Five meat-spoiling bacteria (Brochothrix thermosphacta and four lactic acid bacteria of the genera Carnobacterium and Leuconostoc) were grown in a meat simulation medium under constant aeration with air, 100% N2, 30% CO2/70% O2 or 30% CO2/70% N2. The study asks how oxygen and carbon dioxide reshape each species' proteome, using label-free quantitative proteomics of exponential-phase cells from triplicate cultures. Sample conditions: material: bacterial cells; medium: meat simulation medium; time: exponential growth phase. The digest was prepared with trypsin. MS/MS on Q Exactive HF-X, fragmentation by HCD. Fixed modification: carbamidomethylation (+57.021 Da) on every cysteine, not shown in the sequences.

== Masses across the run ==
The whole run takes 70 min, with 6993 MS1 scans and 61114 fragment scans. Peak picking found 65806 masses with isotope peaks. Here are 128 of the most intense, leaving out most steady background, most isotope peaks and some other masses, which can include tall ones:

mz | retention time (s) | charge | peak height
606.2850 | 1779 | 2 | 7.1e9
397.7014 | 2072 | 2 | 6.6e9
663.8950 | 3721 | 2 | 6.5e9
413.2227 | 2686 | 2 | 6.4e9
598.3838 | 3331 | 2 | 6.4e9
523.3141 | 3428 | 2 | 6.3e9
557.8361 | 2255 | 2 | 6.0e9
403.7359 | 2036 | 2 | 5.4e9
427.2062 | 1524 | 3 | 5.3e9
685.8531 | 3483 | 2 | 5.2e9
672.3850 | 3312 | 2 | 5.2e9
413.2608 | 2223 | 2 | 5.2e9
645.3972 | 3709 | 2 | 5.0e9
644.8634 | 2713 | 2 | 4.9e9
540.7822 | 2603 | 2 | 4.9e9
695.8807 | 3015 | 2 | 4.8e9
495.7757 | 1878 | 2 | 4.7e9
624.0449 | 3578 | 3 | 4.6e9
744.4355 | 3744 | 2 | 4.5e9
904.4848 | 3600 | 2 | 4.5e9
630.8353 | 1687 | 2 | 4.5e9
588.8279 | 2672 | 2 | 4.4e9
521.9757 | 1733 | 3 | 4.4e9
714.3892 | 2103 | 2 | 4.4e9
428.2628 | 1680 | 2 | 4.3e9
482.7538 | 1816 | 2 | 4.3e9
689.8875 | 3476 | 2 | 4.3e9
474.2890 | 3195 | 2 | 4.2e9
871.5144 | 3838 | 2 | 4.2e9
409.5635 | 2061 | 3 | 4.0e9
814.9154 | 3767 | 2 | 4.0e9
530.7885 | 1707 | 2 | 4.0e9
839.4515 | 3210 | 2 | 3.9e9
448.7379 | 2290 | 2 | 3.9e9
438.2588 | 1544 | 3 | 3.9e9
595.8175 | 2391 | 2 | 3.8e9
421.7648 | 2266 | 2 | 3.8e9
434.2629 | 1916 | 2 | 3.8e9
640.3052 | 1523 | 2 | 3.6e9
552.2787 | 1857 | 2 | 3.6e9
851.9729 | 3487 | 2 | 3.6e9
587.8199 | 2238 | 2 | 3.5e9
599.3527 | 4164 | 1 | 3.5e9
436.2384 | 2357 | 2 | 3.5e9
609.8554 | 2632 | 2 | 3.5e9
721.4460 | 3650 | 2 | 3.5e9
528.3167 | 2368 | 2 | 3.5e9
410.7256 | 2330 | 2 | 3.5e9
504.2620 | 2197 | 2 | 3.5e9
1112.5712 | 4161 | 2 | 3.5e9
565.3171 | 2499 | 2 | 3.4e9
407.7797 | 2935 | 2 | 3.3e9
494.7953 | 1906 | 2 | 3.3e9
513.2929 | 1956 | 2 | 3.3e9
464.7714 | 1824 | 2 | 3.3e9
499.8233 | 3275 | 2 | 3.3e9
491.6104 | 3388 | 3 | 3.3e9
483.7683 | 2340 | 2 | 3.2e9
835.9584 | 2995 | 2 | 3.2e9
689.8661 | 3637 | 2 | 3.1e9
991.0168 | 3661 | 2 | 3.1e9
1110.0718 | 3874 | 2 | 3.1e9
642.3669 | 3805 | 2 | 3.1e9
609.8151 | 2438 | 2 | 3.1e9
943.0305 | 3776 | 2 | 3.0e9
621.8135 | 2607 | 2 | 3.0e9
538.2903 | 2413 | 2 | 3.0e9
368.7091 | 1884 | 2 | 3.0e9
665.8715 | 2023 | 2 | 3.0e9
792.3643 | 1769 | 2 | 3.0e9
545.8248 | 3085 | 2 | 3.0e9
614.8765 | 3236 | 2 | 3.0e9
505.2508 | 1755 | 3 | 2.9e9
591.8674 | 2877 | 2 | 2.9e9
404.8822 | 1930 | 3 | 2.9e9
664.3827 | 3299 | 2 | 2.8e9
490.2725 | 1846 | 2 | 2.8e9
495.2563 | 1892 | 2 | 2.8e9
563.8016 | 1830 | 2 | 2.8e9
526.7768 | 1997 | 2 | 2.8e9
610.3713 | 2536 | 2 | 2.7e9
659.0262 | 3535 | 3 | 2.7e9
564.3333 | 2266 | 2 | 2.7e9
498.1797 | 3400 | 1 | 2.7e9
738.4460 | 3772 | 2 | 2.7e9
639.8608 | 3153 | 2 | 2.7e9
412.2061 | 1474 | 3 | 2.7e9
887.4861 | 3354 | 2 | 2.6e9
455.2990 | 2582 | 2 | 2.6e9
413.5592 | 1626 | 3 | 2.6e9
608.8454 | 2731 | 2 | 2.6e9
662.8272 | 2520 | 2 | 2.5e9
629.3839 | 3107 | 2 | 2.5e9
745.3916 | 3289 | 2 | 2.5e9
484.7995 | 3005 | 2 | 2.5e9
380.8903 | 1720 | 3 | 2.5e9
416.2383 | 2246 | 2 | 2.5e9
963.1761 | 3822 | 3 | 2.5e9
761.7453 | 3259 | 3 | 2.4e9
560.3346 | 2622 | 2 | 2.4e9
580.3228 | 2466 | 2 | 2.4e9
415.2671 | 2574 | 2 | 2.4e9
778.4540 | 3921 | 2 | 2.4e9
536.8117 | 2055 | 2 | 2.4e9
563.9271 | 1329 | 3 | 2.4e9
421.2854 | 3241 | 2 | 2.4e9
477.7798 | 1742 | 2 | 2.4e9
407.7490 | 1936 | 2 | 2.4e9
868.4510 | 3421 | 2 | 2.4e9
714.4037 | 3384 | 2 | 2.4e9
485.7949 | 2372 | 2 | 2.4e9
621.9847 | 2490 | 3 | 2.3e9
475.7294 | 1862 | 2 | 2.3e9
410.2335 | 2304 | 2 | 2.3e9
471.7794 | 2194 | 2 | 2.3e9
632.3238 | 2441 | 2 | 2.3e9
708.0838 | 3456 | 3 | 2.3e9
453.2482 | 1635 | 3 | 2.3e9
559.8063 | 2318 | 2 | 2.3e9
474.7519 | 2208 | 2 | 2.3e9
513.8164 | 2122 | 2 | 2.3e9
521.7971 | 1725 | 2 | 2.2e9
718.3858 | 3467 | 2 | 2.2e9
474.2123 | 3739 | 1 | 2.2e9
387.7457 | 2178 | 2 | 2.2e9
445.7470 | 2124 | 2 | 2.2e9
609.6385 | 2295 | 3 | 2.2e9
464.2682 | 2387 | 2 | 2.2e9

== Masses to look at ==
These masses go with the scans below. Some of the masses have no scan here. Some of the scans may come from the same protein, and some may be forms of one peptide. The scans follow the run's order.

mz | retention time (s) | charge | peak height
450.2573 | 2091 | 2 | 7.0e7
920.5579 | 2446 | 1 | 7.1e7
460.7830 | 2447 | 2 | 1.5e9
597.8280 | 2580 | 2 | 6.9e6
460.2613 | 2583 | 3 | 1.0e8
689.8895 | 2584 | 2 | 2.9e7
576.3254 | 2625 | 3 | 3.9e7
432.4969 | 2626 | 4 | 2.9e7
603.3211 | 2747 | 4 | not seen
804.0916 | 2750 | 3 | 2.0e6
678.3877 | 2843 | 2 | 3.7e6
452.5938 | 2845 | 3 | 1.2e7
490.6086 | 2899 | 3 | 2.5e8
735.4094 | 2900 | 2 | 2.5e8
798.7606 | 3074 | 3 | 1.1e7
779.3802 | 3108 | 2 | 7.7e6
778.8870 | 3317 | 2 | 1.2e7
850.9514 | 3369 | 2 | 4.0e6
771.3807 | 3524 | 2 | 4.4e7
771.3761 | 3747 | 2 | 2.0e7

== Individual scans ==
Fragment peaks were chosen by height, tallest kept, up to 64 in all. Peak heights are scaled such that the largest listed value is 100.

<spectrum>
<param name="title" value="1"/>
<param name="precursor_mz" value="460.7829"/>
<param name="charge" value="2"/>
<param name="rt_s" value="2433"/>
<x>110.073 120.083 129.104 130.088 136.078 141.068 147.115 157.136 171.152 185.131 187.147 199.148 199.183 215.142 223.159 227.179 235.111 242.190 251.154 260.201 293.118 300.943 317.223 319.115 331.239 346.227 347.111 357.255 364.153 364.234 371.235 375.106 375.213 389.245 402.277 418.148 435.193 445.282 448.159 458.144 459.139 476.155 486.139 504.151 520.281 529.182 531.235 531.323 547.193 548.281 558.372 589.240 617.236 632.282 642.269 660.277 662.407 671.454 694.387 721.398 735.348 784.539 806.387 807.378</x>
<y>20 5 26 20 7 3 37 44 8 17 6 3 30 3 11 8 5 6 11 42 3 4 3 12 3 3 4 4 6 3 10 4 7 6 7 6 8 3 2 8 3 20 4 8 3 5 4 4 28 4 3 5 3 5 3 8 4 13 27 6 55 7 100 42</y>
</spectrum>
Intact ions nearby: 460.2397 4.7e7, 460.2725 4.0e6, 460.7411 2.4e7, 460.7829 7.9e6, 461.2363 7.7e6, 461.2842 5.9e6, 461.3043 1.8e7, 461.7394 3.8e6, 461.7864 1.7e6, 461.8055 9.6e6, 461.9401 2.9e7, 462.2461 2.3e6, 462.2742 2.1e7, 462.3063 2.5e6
ID: ILYEAAIK
Probability correct: 0.99
Ions assigned:
m/z 129.104: y1-18
m/z 130.088: y1-17
m/z 136.078: Imm-Y
m/z 147.115: y1
m/z 199.183: a2
m/z 227.179: b2
m/z 242.190: y2-18
m/z 260.201: y2
m/z 331.239: y3
m/z 364.153: int YEA
m/z 402.277: y4
m/z 435.193: int YEAA
m/z 531.323: y5
m/z 694.387: y6

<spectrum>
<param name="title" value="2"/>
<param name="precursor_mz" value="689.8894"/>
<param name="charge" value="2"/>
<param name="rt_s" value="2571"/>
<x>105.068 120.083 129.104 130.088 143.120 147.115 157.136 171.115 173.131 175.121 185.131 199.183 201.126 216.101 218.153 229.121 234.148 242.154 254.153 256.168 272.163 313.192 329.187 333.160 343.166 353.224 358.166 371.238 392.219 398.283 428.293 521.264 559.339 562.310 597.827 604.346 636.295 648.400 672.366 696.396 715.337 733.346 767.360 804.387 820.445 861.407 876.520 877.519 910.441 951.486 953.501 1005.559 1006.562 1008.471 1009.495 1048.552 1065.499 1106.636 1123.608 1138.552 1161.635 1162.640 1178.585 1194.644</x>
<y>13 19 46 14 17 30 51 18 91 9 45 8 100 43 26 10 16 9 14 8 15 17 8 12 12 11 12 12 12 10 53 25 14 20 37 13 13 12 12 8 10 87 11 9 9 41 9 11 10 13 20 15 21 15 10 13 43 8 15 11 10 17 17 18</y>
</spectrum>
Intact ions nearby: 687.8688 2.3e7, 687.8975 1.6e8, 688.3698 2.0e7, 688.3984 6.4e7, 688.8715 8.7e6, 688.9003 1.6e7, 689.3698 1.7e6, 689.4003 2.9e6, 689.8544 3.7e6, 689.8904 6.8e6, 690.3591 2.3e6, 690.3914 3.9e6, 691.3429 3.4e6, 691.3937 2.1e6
ID: ALAGLEQHMPLAK
Probability correct: 0.99
Ions assigned:
m/z 129.104: y1-18
m/z 130.088: y1-17
m/z 147.115: y1
m/z 157.136: a2
m/z 185.131: b2
m/z 201.126: y2-17
m/z 218.153: y2
m/z 242.154: int LAG
m/z 256.168: b3
m/z 313.192: b4
m/z 428.293: y4
m/z 559.339: y5
m/z 562.310: y10^2+
m/z 597.827: y11^2+
m/z 696.396: y6
m/z 820.445: b8
m/z 951.486: b9
m/z 953.501: y8
m/z 1123.608: y10
m/z 1161.635: b11
m/z 1194.644: y11

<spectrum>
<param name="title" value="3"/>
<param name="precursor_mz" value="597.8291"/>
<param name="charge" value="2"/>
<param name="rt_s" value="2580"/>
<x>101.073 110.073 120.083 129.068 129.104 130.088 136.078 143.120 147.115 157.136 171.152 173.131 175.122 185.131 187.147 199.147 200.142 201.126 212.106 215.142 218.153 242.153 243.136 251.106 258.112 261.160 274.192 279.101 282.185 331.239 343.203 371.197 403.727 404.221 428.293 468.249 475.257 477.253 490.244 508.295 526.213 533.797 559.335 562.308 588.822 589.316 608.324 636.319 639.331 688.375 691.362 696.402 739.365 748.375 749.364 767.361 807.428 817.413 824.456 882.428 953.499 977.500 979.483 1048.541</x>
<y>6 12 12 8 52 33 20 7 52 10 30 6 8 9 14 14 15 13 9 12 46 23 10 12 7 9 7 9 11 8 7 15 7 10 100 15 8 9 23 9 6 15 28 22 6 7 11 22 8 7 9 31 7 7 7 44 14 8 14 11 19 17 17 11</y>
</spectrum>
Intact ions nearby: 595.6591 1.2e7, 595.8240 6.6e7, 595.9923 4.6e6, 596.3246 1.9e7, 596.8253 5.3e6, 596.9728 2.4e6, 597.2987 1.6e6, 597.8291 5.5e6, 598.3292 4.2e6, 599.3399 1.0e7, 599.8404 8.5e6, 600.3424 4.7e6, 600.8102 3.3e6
Relative to scan 2, the neutral mass is about 184.12 Da lighter. The peaks in common include that scan's y1, y2, y4, y5, y6, y8 and y10^2+. Shifted by that mass: that scan's b4 to 129.068 (b2 here), b8 to 636.319 (b6 here), b9 to 767.361 (b7 here), b11 to 977.500 (b9 here).
ID: AGLEQHMPLAK
Probability correct: 0.99
Ions assigned:
m/z 101.073: a2
m/z 110.073: Imm-H
m/z 129.068: b2
m/z 129.104: y1-18
m/z 130.088: y1-17
m/z 147.115: y1
m/z 157.136: int LA-28
m/z 185.131: int LA
m/z 200.142: y2-18
m/z 201.126: y2-17
m/z 215.142: int LE-28
m/z 218.153: y2
m/z 242.153: b3
m/z 243.136: int LE
m/z 258.112: int EQ
m/z 282.185: int PLA
m/z 331.239: y3
m/z 343.203: a4
m/z 371.197: b4
m/z 404.221: y7-17^2+
m/z 428.293: y4
m/z 468.249: y8-18^2+
m/z 477.253: y8^2+
m/z 526.213: int EQHM
m/z 533.797: y9^2+
m/z 559.335: y5
m/z 562.308: y10^2+
m/z 588.822: precursor-18^2+
m/z 589.316: precursor-17^2+
m/z 608.324: a6
m/z 636.319: b6
m/z 696.402: y6
m/z 739.365: a7
m/z 767.361: b7
m/z 807.428: y7-17
m/z 824.456: y7
m/z 953.499: y8
m/z 977.500: b9
m/z 1048.541: b10

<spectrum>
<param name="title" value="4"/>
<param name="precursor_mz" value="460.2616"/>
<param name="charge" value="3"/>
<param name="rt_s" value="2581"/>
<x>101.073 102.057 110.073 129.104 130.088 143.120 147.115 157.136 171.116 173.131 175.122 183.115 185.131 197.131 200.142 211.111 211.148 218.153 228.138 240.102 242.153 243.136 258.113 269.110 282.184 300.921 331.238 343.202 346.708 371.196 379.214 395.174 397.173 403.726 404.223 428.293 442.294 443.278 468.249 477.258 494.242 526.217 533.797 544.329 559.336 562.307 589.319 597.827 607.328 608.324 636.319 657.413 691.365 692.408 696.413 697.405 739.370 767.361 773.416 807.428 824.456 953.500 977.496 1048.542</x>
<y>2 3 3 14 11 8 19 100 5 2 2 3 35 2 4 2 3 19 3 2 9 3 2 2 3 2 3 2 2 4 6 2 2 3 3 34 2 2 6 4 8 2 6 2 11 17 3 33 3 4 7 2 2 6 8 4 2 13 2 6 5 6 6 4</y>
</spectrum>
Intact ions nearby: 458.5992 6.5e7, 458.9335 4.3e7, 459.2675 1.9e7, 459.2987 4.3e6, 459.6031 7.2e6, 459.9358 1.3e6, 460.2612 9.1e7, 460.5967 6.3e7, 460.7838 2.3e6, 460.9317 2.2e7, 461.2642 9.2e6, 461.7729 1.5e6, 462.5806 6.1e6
Same neutral mass as scan 2, at another charge and at about the same time. Recurring here: scan 2's b2, y1, y2, y4, y5, y8, y10^2+ and y11^2+.
ID: ALAGLEQHMPLAK
Probability correct: 0.99
Ions assigned:
m/z 101.073: Imm-Q
m/z 102.057: Imm-E
m/z 110.073: Imm-H
m/z 129.104: y1-18
m/z 130.088: y1-17
m/z 143.120: int GL-28
m/z 147.115: y1
m/z 157.136: a2
m/z 171.116: int GL
m/z 185.131: b2
m/z 200.142: y2-18
m/z 211.148: int PL
m/z 218.153: y2
m/z 240.102: int EQ-18
m/z 242.153: int LAG
m/z 243.136: int LE
m/z 258.113: int EQ
m/z 269.110: int HM
m/z 282.184: int PLA
m/z 331.238: y3
m/z 371.196: int LEQ
m/z 395.174: int EQH
m/z 397.173: int QHM
m/z 404.223: y7-17^2+
m/z 428.293: y4
m/z 468.249: y8-18^2+
m/z 477.258: y8^2+
m/z 526.217: int EQHM
m/z 533.797: y9^2+
m/z 559.336: y5
m/z 562.307: y10^2+
m/z 589.319: y11-17^2+
m/z 597.827: y11^2+
m/z 608.324: b12-17^2+
m/z 807.428: y7-17
m/z 824.456: y7
m/z 953.500: y8
m/z 1048.542: b10

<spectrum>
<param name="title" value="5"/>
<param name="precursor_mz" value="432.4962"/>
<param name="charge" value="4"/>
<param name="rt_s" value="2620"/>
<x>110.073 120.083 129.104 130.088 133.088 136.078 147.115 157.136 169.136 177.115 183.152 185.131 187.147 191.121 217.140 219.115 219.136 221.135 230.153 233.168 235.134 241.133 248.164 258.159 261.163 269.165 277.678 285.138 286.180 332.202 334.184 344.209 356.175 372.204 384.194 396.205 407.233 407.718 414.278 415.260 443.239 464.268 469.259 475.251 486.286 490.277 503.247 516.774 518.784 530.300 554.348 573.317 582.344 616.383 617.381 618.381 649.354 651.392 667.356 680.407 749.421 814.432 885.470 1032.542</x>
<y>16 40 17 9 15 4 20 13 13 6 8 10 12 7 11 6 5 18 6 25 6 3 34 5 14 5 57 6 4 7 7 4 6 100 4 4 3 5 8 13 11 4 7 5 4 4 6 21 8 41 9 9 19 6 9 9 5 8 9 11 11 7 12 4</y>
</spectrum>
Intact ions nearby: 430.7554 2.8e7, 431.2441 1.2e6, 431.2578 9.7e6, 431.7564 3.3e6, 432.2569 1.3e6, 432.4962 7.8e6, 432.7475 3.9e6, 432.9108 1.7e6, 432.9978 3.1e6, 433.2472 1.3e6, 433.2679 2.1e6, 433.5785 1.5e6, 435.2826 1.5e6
ID: TRNPIIFAFHPSAQK
Probability correct: 0.99
Ions assigned:
m/z 110.073: Imm-H
m/z 120.083: Imm-F
m/z 129.104: y1-18
m/z 130.088: y1-17
m/z 147.115: y1
m/z 191.121: int FA-28
m/z 219.115: int FA
m/z 233.168: int IF-28
m/z 235.134: b4^2+
m/z 241.133: b2-17
m/z 258.159: b2
m/z 261.163: int IF
m/z 285.138: int FH
m/z 332.202: int IFA
m/z 334.184: y6^2+
m/z 344.209: a3
m/z 356.175: int AFH
m/z 372.204: b3
m/z 384.194: int PSAQ
m/z 407.233: y14^4+
m/z 407.718: y7^2+
m/z 443.239: y8^2+
m/z 469.259: b4
m/z 503.247: int FAFH
m/z 516.774: y9^2+
m/z 530.300: y5
m/z 554.348: a5
m/z 573.317: y10^2+
m/z 582.344: b5
m/z 649.354: y6-18
m/z 667.356: y6
m/z 814.432: y7
m/z 885.470: y8
m/z 1032.542: y9

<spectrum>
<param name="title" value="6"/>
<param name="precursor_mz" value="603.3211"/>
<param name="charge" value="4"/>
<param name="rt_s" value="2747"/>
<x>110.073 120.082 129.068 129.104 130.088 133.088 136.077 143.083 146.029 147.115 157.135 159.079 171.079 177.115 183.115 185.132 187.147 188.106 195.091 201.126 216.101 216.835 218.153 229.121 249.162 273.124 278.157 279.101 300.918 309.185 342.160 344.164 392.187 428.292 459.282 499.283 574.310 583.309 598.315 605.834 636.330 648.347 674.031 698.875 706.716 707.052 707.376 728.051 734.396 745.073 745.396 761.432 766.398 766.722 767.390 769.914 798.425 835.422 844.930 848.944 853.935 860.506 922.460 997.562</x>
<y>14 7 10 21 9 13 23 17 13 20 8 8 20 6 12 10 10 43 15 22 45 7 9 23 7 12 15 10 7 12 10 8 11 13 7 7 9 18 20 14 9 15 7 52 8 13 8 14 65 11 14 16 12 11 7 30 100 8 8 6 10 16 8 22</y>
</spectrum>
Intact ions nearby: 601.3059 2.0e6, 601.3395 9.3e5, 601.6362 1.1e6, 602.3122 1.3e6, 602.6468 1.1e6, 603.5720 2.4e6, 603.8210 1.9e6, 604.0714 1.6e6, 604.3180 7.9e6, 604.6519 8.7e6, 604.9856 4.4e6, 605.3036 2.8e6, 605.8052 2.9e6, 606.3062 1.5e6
Against scan 2, the neutral mass is about 1031.49 Da heavier. Recurring here: that scan's y1, y2 and y4.
ID: IDYIVHQM(ox)ALAGLEQHM(ox)PLAK
Probability correct: 0.90
Ions assigned:
m/z 110.073: Imm-H
m/z 129.104: y1-18
m/z 130.088: y1-17
m/z 136.077: Imm-Y
m/z 147.115: y1
m/z 201.126: a2
m/z 218.153: y2
m/z 229.121: b2
m/z 392.187: b3
m/z 428.292: y4
m/z 636.330: b11^2+
m/z 728.051: y19^3+
m/z 766.398: y20^3+
Looks chimeric with: NTGAAGENVHVILQEMK (3+, m/z 604.32): b2 216.101, b3 273.124, y2 278.157, b4 344.164, y5 648.347, y6 761.432, y7 860.506, y8 997.562

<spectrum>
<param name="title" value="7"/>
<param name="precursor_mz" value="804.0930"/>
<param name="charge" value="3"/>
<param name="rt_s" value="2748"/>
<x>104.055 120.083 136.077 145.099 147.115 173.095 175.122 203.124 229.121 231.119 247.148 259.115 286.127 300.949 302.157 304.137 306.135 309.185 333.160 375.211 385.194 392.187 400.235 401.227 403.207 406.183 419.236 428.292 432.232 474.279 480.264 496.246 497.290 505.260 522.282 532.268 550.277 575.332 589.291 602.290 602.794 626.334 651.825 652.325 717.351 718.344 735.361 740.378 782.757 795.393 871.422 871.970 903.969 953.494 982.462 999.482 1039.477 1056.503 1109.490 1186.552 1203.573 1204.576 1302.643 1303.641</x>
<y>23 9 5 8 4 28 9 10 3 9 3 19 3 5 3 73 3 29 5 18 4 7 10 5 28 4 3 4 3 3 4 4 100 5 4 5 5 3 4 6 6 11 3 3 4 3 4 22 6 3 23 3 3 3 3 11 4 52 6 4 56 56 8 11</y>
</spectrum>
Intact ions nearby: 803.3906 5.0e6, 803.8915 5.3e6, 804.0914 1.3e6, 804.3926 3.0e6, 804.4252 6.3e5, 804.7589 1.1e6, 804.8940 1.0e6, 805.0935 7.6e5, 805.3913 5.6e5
Same neutral mass as scan 6, in a different charge state and at about the same time. The peaks in common include that scan's b2, b3, y1 and y4.
ID: IDYIVHQM(ox)ALAGLEQHM(ox)PLAK
Probability correct: 0.90
Ions assigned:
m/z 104.055: Imm-M
m/z 136.077: Imm-Y
m/z 147.115: y1
m/z 229.121: b2
m/z 392.187: b3
m/z 428.292: y4
m/z 575.332: y5
m/z 782.757: precursor-64^3+
m/z 871.970: y16-64^2+
m/z 903.969: y16^2+
m/z 953.494: y17^2+
m/z 999.482: b8-17
Looks chimeric with: TAMVFGQMNEPPGAR (2+, m/z 803.39): b2 173.095, y1 175.122, b3 304.137, y4 400.235, b4 403.207, y5 497.290, b5 550.277, y6 626.334, b7 735.361, y7 740.378, y8 871.422, y10 1056.503, b10 1109.490, y11 1203.573, y12 1302.643

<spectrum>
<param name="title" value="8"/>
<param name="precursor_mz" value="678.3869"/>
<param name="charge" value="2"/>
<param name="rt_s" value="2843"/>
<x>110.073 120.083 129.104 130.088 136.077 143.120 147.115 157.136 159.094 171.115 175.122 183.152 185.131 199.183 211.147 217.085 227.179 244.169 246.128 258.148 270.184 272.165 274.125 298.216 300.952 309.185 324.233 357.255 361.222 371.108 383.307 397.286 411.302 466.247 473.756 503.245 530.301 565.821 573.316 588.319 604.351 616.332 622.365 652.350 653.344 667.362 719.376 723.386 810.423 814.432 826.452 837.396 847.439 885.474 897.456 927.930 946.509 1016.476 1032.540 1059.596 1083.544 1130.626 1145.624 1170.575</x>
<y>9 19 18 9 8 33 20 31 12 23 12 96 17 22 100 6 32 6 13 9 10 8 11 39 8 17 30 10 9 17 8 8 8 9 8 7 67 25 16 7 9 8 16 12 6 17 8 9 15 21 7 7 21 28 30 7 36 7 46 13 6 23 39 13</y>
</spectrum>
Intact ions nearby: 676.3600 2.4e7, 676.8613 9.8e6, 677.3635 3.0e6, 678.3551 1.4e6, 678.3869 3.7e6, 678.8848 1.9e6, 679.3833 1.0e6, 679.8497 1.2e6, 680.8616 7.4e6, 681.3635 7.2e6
Compared with scan 5, the neutral mass is about 371.20 Da lighter. The peaks in common include that scan's y1, y5, y6, y7, y8, y9 and y10^2+. Shifted by that mass: that scan's b5 to 211.147 (b2 here).
ID: PIIFAFHPSAQK
Probability correct: 0.99
Ions assigned:
m/z 110.073: Imm-H
m/z 120.083: Imm-F
m/z 129.104: y1-18
m/z 130.088: y1-17
m/z 147.115: y1
m/z 183.152: a2
m/z 199.183: int II-28
m/z 211.147: b2
m/z 227.179: int II
m/z 258.148: y2-17
m/z 324.233: b3
m/z 503.245: int FAFH
m/z 530.301: y5
m/z 573.316: y10^2+
m/z 667.362: y6
m/z 814.432: y7
m/z 885.474: y8
m/z 1032.540: y9
m/z 1145.624: y10

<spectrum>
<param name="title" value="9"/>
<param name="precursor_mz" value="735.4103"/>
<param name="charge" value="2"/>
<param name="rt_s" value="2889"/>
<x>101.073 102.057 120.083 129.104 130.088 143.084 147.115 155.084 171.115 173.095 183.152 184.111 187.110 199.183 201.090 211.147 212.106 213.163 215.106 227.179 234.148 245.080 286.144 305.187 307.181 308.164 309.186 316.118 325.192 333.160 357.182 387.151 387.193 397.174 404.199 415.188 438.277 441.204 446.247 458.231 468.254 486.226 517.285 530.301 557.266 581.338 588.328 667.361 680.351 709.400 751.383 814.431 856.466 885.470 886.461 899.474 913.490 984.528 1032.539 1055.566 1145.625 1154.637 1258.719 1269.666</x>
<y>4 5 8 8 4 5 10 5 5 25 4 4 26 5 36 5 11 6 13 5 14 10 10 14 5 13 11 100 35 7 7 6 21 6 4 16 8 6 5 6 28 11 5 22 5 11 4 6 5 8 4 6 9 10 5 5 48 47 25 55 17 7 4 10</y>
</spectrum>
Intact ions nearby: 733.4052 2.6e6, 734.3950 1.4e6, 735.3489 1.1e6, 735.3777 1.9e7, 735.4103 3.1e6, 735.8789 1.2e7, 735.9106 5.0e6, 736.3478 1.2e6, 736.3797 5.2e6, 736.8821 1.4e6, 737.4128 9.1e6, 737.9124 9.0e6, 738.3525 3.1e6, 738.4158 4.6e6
Against scan 8, this peptide measures about 114.05 Da heavier. Recurring here: that scan's y1, y5, y6, y7, y8, y9 and y10. Shifted by that mass: scan 8's b2 to 325.192 (b3 here), b3 to 438.277 (b4 here).
ID: NPIIFAFHPSAQK
Probability correct: 0.99
Ions assigned:
m/z 101.073: Imm-Q
m/z 120.083: Imm-F
m/z 129.104: y1-18
m/z 130.088: y1-17
m/z 147.115: y1
m/z 184.111: a2
m/z 212.106: b2
m/z 307.181: b3-18
m/z 308.164: b3-17
m/z 325.192: b3
m/z 438.277: b4
m/z 530.301: y5
m/z 667.361: y6
m/z 814.431: y7
m/z 885.470: y8
m/z 1032.539: y9
m/z 1145.625: y10
m/z 1258.719: y11
Looks chimeric with: AEDVAAGFQIYASK (2+, m/z 735.38): b2 201.090, y2 234.148, y3 305.187, b3 316.118, b4 415.188, y4 468.254, b5 486.226, b6 557.266, y5 581.338, y6 709.400, y7 856.466, y8 913.490, y9 984.528, y10 1055.566, y11 1154.637, y12 1269.666

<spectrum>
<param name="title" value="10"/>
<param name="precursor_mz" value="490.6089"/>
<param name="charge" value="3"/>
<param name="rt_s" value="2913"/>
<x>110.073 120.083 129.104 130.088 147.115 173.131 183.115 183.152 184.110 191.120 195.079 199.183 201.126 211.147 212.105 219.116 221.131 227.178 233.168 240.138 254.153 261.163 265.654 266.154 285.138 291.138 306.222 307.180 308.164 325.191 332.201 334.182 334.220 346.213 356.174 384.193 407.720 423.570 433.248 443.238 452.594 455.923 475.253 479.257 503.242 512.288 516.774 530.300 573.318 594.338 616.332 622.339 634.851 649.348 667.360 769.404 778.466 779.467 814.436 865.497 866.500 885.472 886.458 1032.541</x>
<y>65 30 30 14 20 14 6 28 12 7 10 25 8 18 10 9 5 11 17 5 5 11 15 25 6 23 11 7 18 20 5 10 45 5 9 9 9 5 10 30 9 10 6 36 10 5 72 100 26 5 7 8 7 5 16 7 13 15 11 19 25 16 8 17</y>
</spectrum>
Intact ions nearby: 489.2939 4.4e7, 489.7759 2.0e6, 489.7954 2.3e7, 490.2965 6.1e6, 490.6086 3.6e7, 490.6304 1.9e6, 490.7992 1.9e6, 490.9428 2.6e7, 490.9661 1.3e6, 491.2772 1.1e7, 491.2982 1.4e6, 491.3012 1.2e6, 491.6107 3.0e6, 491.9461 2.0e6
The same neutral mass as scan 9, at another charge and at about the same time. Recurring here: that scan's b2, b3, y1, y5, y6, y7, y8 and y9.
ID: NPIIFAFHPSAQK
Probability correct: 0.99
Ions assigned:
m/z 110.073: Imm-H
m/z 120.083: Imm-F
m/z 129.104: y1-18
m/z 130.088: y1-17
m/z 147.115: y1
m/z 183.152: int PI-28
m/z 184.110: a2
m/z 191.120: int FA-28
m/z 195.079: b2-17
m/z 199.183: int II-28
m/z 211.147: int PI
m/z 212.105: b2
m/z 219.116: int FA
m/z 227.178: int II
m/z 233.168: int IF-28
m/z 261.163: int IF
m/z 265.654: y5^2+
m/z 285.138: int FH
m/z 307.180: b3-18
m/z 308.164: b3-17
m/z 325.191: b3
m/z 332.201: int IFA
m/z 334.182: y6^2+
m/z 346.213: y3
m/z 356.174: int AFH
m/z 384.193: int PSAQ
m/z 407.720: y7^2+
m/z 433.248: y4
m/z 443.238: y8^2+
m/z 452.594: y12^3+
m/z 512.288: y5-18
m/z 516.774: y9^2+
m/z 530.300: y5
m/z 573.318: y10^2+
m/z 649.348: y6-18
m/z 667.360: y6
m/z 814.436: y7
m/z 885.472: y8
m/z 1032.541: y9

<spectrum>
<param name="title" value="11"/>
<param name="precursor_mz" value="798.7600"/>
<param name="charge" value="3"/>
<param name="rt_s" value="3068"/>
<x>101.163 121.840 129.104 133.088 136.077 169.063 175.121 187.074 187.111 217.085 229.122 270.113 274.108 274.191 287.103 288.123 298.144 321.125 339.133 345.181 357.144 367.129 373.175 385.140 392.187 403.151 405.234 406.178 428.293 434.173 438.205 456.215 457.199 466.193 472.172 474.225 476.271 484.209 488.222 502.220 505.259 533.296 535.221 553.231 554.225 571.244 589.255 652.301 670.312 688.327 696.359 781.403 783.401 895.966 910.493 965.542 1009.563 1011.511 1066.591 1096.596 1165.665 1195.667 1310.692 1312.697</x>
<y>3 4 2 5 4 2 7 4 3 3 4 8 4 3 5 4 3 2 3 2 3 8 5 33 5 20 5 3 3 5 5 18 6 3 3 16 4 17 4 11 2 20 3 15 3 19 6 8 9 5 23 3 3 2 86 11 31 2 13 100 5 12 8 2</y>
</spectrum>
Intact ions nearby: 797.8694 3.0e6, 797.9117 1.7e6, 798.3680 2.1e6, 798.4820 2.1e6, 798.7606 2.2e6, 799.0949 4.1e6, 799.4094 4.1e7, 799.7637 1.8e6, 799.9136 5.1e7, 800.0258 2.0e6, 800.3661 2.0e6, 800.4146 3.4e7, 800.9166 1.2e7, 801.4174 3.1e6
Against scan 6, the neutral mass is about 16.00 Da lighter. The peaks in common include scan 6's b2, b3 and y4.
ID: IDYIVHQMALAGLEQHM(ox)PLAK
Probability correct: 0.50
Could also be: IDYIVHQM(ox)ALAGLEQHMPLAK (0.40)
Positional isomers that this scan does not fully resolve.
Ions assigned for the first candidate:
m/z 129.104: y1-18
m/z 136.077: Imm-Y
m/z 229.122: b2
m/z 392.187: b3
m/z 428.293: y4
m/z 895.966: y16^2+
m/z 1312.697: b12
Looks chimeric with: EGTDVSVITYGAMVR (2+, m/z 799.41): y1 175.121, b2 187.074, y2 274.191, b3 288.123, b4 403.151, y3 405.234, y4 476.271, b5 502.220, y5 533.296, b6 589.255, b7 688.327, y6 696.359, y8 910.493, y9 1009.563, y10 1096.596, y11 1195.667, y12 1310.692

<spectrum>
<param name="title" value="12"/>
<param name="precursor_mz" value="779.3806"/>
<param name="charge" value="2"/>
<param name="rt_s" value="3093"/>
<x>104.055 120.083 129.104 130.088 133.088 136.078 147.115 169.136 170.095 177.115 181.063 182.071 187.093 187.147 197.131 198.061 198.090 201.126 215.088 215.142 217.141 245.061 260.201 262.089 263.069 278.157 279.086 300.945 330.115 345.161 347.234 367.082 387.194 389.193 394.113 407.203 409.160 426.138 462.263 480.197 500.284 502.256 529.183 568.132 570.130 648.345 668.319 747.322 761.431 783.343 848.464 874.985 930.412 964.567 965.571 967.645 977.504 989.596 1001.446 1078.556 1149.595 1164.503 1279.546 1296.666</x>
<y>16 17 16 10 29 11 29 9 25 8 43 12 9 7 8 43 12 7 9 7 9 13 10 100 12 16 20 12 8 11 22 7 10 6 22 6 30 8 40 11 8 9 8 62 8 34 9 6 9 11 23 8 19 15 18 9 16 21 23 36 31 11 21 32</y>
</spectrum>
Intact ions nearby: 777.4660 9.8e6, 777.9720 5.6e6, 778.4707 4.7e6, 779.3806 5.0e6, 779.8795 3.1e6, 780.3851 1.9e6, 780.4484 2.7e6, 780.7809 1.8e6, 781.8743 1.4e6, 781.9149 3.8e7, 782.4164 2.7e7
ID: NM(ox)FATESIWN(deam)SIK
Probability correct: 0.99
Ions assigned:
m/z 104.055: Imm-M
m/z 120.083: Imm-F
m/z 129.104: y1-18
m/z 130.088: y1-17
m/z 147.115: y1
m/z 198.090: b2-64
m/z 201.126: int SI
m/z 245.061: b2-17
m/z 260.201: y2
m/z 262.089: b2
m/z 345.161: b3-64
m/z 347.234: y3
m/z 409.160: b3
m/z 462.263: y4
m/z 480.197: b4
m/z 648.345: y5
m/z 761.431: y6
m/z 848.464: y7
m/z 977.504: y8
m/z 1078.556: y9
m/z 1149.595: y10
m/z 1296.666: y11

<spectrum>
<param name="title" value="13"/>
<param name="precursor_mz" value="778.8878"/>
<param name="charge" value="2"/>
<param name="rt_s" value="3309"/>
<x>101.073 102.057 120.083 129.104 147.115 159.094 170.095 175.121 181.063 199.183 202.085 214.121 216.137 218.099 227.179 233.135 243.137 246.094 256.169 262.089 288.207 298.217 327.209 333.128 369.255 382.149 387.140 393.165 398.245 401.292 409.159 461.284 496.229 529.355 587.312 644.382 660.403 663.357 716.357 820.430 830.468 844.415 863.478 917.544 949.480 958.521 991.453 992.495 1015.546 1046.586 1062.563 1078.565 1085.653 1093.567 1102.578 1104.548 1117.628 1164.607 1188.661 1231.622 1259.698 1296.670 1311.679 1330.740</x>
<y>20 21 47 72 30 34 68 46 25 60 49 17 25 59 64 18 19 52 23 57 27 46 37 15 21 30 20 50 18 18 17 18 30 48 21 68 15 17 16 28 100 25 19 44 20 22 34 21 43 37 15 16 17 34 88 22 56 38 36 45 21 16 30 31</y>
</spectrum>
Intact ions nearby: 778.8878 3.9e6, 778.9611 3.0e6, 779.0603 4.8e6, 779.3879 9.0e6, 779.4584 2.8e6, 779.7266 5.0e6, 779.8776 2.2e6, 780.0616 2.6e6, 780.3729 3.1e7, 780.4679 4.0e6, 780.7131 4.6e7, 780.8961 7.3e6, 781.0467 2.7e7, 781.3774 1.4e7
ID: NMFATESIW(ox)NSIK
Probability correct: 0.95
Ions assigned:
m/z 102.057: Imm-E
m/z 120.083: Imm-F
m/z 129.104: y1-18
m/z 147.115: y1
m/z 159.094: Imm-W
m/z 218.099: a2
m/z 246.094: b2
m/z 393.165: b3
m/z 663.357: y5
m/z 863.478: y7
m/z 1093.567: y9
m/z 1164.607: y10
m/z 1311.679: y11
Looks chimeric with: SKEELEQM(ox)IESGQWDQLLR (3+, m/z 779.06): y1 175.121, b2 216.137, y2 288.207, y3 401.292, y4 529.355, b5 587.312, y5 644.382, b6 716.357, y6 830.468, b7 844.415, y7 958.521, b8 991.453, y8 1015.546, y9 1102.578, b9 1104.548, y10 1231.622

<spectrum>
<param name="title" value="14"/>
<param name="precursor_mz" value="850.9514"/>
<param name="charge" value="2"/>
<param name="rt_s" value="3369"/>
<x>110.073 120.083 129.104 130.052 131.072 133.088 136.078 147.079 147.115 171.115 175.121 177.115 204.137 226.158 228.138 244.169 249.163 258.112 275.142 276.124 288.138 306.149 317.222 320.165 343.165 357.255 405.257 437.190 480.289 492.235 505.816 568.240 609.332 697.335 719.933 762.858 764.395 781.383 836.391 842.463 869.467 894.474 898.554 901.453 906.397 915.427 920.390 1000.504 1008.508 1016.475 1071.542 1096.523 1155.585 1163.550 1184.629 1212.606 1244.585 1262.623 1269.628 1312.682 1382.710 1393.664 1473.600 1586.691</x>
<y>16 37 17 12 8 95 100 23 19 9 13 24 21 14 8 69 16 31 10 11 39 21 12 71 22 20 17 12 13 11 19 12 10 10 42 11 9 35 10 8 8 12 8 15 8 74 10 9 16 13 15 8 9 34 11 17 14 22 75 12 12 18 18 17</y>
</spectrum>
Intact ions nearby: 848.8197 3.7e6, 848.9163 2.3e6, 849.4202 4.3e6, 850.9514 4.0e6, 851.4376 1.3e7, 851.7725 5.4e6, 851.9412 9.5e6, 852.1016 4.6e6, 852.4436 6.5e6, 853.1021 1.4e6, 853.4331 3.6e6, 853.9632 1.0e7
ID: IDYIVHQMALAGLEQ
Probability correct: 0.85
Ions assigned:
m/z 110.073: Imm-H
m/z 130.052: y1-17
m/z 136.078: Imm-Y
m/z 147.079: y1
m/z 258.112: y2-18
m/z 276.124: y2
m/z 869.467: b7
m/z 1000.504: b8
m/z 1071.542: b9
m/z 1184.629: b10
m/z 1312.682: b12

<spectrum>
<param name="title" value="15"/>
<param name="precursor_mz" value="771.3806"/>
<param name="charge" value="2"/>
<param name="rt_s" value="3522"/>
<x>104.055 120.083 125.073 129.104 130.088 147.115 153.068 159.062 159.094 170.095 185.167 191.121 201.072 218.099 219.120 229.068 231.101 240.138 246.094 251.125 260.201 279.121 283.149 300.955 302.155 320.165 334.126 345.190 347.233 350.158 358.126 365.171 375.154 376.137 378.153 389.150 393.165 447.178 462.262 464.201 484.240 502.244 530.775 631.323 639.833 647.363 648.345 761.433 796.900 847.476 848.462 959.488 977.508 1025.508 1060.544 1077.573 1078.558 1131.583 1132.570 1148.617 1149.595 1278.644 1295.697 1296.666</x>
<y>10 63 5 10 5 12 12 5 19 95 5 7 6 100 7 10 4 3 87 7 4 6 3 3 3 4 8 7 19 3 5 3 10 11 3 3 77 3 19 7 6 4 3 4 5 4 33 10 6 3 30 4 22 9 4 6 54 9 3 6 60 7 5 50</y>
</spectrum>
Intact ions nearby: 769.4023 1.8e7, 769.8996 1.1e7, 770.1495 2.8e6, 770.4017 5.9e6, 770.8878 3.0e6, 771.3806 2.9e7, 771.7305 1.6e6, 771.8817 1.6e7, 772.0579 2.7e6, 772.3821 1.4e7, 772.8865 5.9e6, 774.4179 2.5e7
Relative to scan 12, this peptide measures about 16.00 Da lighter. Recurring here: that scan's y4, y5, y6, y7, y8, y9, y10 and y11. Moved by the same mass: scan 12's b2 to 246.094, b3 to 393.165, b4 to 464.201.
ID: NMFATESIWN(deam)SIK
Probability correct: 0.99
Ions assigned:
m/z 104.055: Imm-M
m/z 120.083: Imm-F
m/z 129.104: y1-18
m/z 130.088: y1-17
m/z 147.115: y1
m/z 159.094: Imm-W
m/z 218.099: a2
m/z 229.068: b2-17
m/z 231.101: int TE
m/z 246.094: b2
m/z 251.125: int MF-28
m/z 260.201: y2
m/z 279.121: int MF
m/z 302.155: int FAT-18
m/z 320.165: int FAT
m/z 347.233: y3
m/z 350.158: int MFA
m/z 365.171: a3
m/z 375.154: b3-18
m/z 376.137: b3-17
m/z 389.150: int WN(deam)S
m/z 393.165: b3
m/z 447.178: b4-17
m/z 462.262: y4
m/z 464.201: b4
m/z 530.775: y9-18^2+
m/z 631.323: y5-17
m/z 639.833: y11-18^2+
m/z 648.345: y5
m/z 761.433: y6
m/z 848.462: y7
m/z 977.508: y8
m/z 1060.544: y9-18
m/z 1078.558: y9
m/z 1131.583: y10-18
m/z 1132.570: y10-17
m/z 1149.595: y10
m/z 1278.644: y11-18
m/z 1296.666: y11

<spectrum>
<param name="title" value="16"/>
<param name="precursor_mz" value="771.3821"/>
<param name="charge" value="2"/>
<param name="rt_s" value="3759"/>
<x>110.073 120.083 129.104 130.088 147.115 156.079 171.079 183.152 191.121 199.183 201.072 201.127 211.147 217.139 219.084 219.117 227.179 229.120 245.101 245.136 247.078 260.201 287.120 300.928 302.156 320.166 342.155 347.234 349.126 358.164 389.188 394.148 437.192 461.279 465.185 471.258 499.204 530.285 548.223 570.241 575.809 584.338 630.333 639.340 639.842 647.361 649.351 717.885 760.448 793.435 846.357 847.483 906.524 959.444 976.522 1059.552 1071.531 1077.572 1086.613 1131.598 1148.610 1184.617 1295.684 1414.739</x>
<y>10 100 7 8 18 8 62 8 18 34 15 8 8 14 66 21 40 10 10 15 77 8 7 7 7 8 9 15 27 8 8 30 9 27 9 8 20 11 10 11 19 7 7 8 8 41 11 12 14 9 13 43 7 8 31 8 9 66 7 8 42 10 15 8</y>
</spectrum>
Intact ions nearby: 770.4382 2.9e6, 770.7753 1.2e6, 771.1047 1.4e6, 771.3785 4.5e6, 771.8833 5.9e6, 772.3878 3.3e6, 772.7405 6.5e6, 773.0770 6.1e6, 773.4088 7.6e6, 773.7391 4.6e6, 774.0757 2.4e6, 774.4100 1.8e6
The same precursor as scan 15, but 4 min later. A modification may sit on another residue here, which would move the fragments between the two sites. The peaks in common include scan 15's y1, y2 and y3.
ID: N(deam)MFATESIWNSIK
Probability correct: 0.99
Ions assigned:
m/z 120.083: Imm-F
m/z 129.104: y1-18
m/z 130.088: y1-17
m/z 147.115: y1
m/z 191.121: int FA-28
m/z 201.127: int SI
m/z 219.084: a2
m/z 219.117: int FA
m/z 247.078: b2
m/z 260.201: y2
m/z 302.156: int FAT-18
m/z 320.166: int FAT
m/z 347.234: y3
m/z 394.148: b3
m/z 437.192: a4
m/z 461.279: y4
m/z 465.185: b4
m/z 530.285: y9-18^2+
m/z 548.223: b5-18
m/z 630.333: y5-17
m/z 639.340: y11-18^2+
m/z 639.842: y11-18^2+ isotope
m/z 647.361: y5
m/z 760.448: y6
m/z 847.483: y7
m/z 976.522: y8
m/z 1059.552: y9-18
m/z 1077.572: y9
m/z 1148.610: y10
m/z 1295.684: y11

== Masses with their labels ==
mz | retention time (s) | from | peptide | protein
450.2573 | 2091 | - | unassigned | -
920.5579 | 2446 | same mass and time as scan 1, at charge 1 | ILYEAAIK | Aldehyde-alcohol dehydrogenase (A0A2R8A1J6)
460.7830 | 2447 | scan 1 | ILYEAAIK | Aldehyde-alcohol dehydrogenase (A0A2R8A1J6)
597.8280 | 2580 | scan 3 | AGLEQHMPLAK | Aldehyde-alcohol dehydrogenase (A0A2R8A1J6)
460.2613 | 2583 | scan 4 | ALAGLEQHMPLAK | Aldehyde-alcohol dehydrogenase (A0A2R8A1J6)
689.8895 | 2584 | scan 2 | ALAGLEQHMPLAK | Aldehyde-alcohol dehydrogenase (A0A2R8A1J6)
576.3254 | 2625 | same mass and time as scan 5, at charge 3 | TRNPIIFAFHPSAQK | Aldehyde-alcohol dehydrogenase (A0A2R8A1J6)
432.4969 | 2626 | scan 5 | TRNPIIFAFHPSAQK | Aldehyde-alcohol dehydrogenase (A0A2R8A1J6)
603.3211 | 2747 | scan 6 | IDYIVHQM(ox)ALAGLEQHM(ox)PLAK | Aldehyde-alcohol dehydrogenase (A0A2R8A1J6)
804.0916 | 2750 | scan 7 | IDYIVHQM(ox)ALAGLEQHM(ox)PLAK | Aldehyde-alcohol dehydrogenase (A0A2R8A1J6)
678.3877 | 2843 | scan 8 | PIIFAFHPSAQK | Aldehyde-alcohol dehydrogenase (A0A2R8A1J6)
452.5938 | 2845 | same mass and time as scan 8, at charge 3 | PIIFAFHPSAQK | Aldehyde-alcohol dehydrogenase (A0A2R8A1J6)
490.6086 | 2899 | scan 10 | NPIIFAFHPSAQK | Aldehyde-alcohol dehydrogenase (A0A2R8A1J6)
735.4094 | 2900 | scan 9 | NPIIFAFHPSAQK | Aldehyde-alcohol dehydrogenase (A0A2R8A1J6)
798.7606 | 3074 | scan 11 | IDYIVHQMALAGLEQHM(ox)PLAK (site uncertain) | Aldehyde-alcohol dehydrogenase (A0A2R8A1J6)
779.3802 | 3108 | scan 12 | NM(ox)FATESIWN(deam)SIK | Aldehyde-alcohol dehydrogenase (A0A2R8A1J6)
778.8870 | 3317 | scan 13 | NMFATESIW(ox)NSIK | Aldehyde-alcohol dehydrogenase (A0A2R8A1J6)
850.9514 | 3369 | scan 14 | IDYIVHQMALAGLEQ | Aldehyde-alcohol dehydrogenase (A0A2R8A1J6)
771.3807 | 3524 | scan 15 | NMFATESIWN(deam)SIK | Aldehyde-alcohol dehydrogenase (A0A2R8A1J6)
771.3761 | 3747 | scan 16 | N(deam)MFATESIWNSIK | Aldehyde-alcohol dehydrogenase (A0A2R8A1J6)

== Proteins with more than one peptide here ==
- Scans 1, 2, 3, 4, 5, 6, 7, 8, 9, 10, 11, 12, 13, 14, 15 and 16: 9 peptides of Aldehyde-alcohol dehydrogenase (CKN69_12380, A0A2R8A1J6). These scans cover residues 42-62, 80-92, 141-155 and 163-170 of its 867 residues.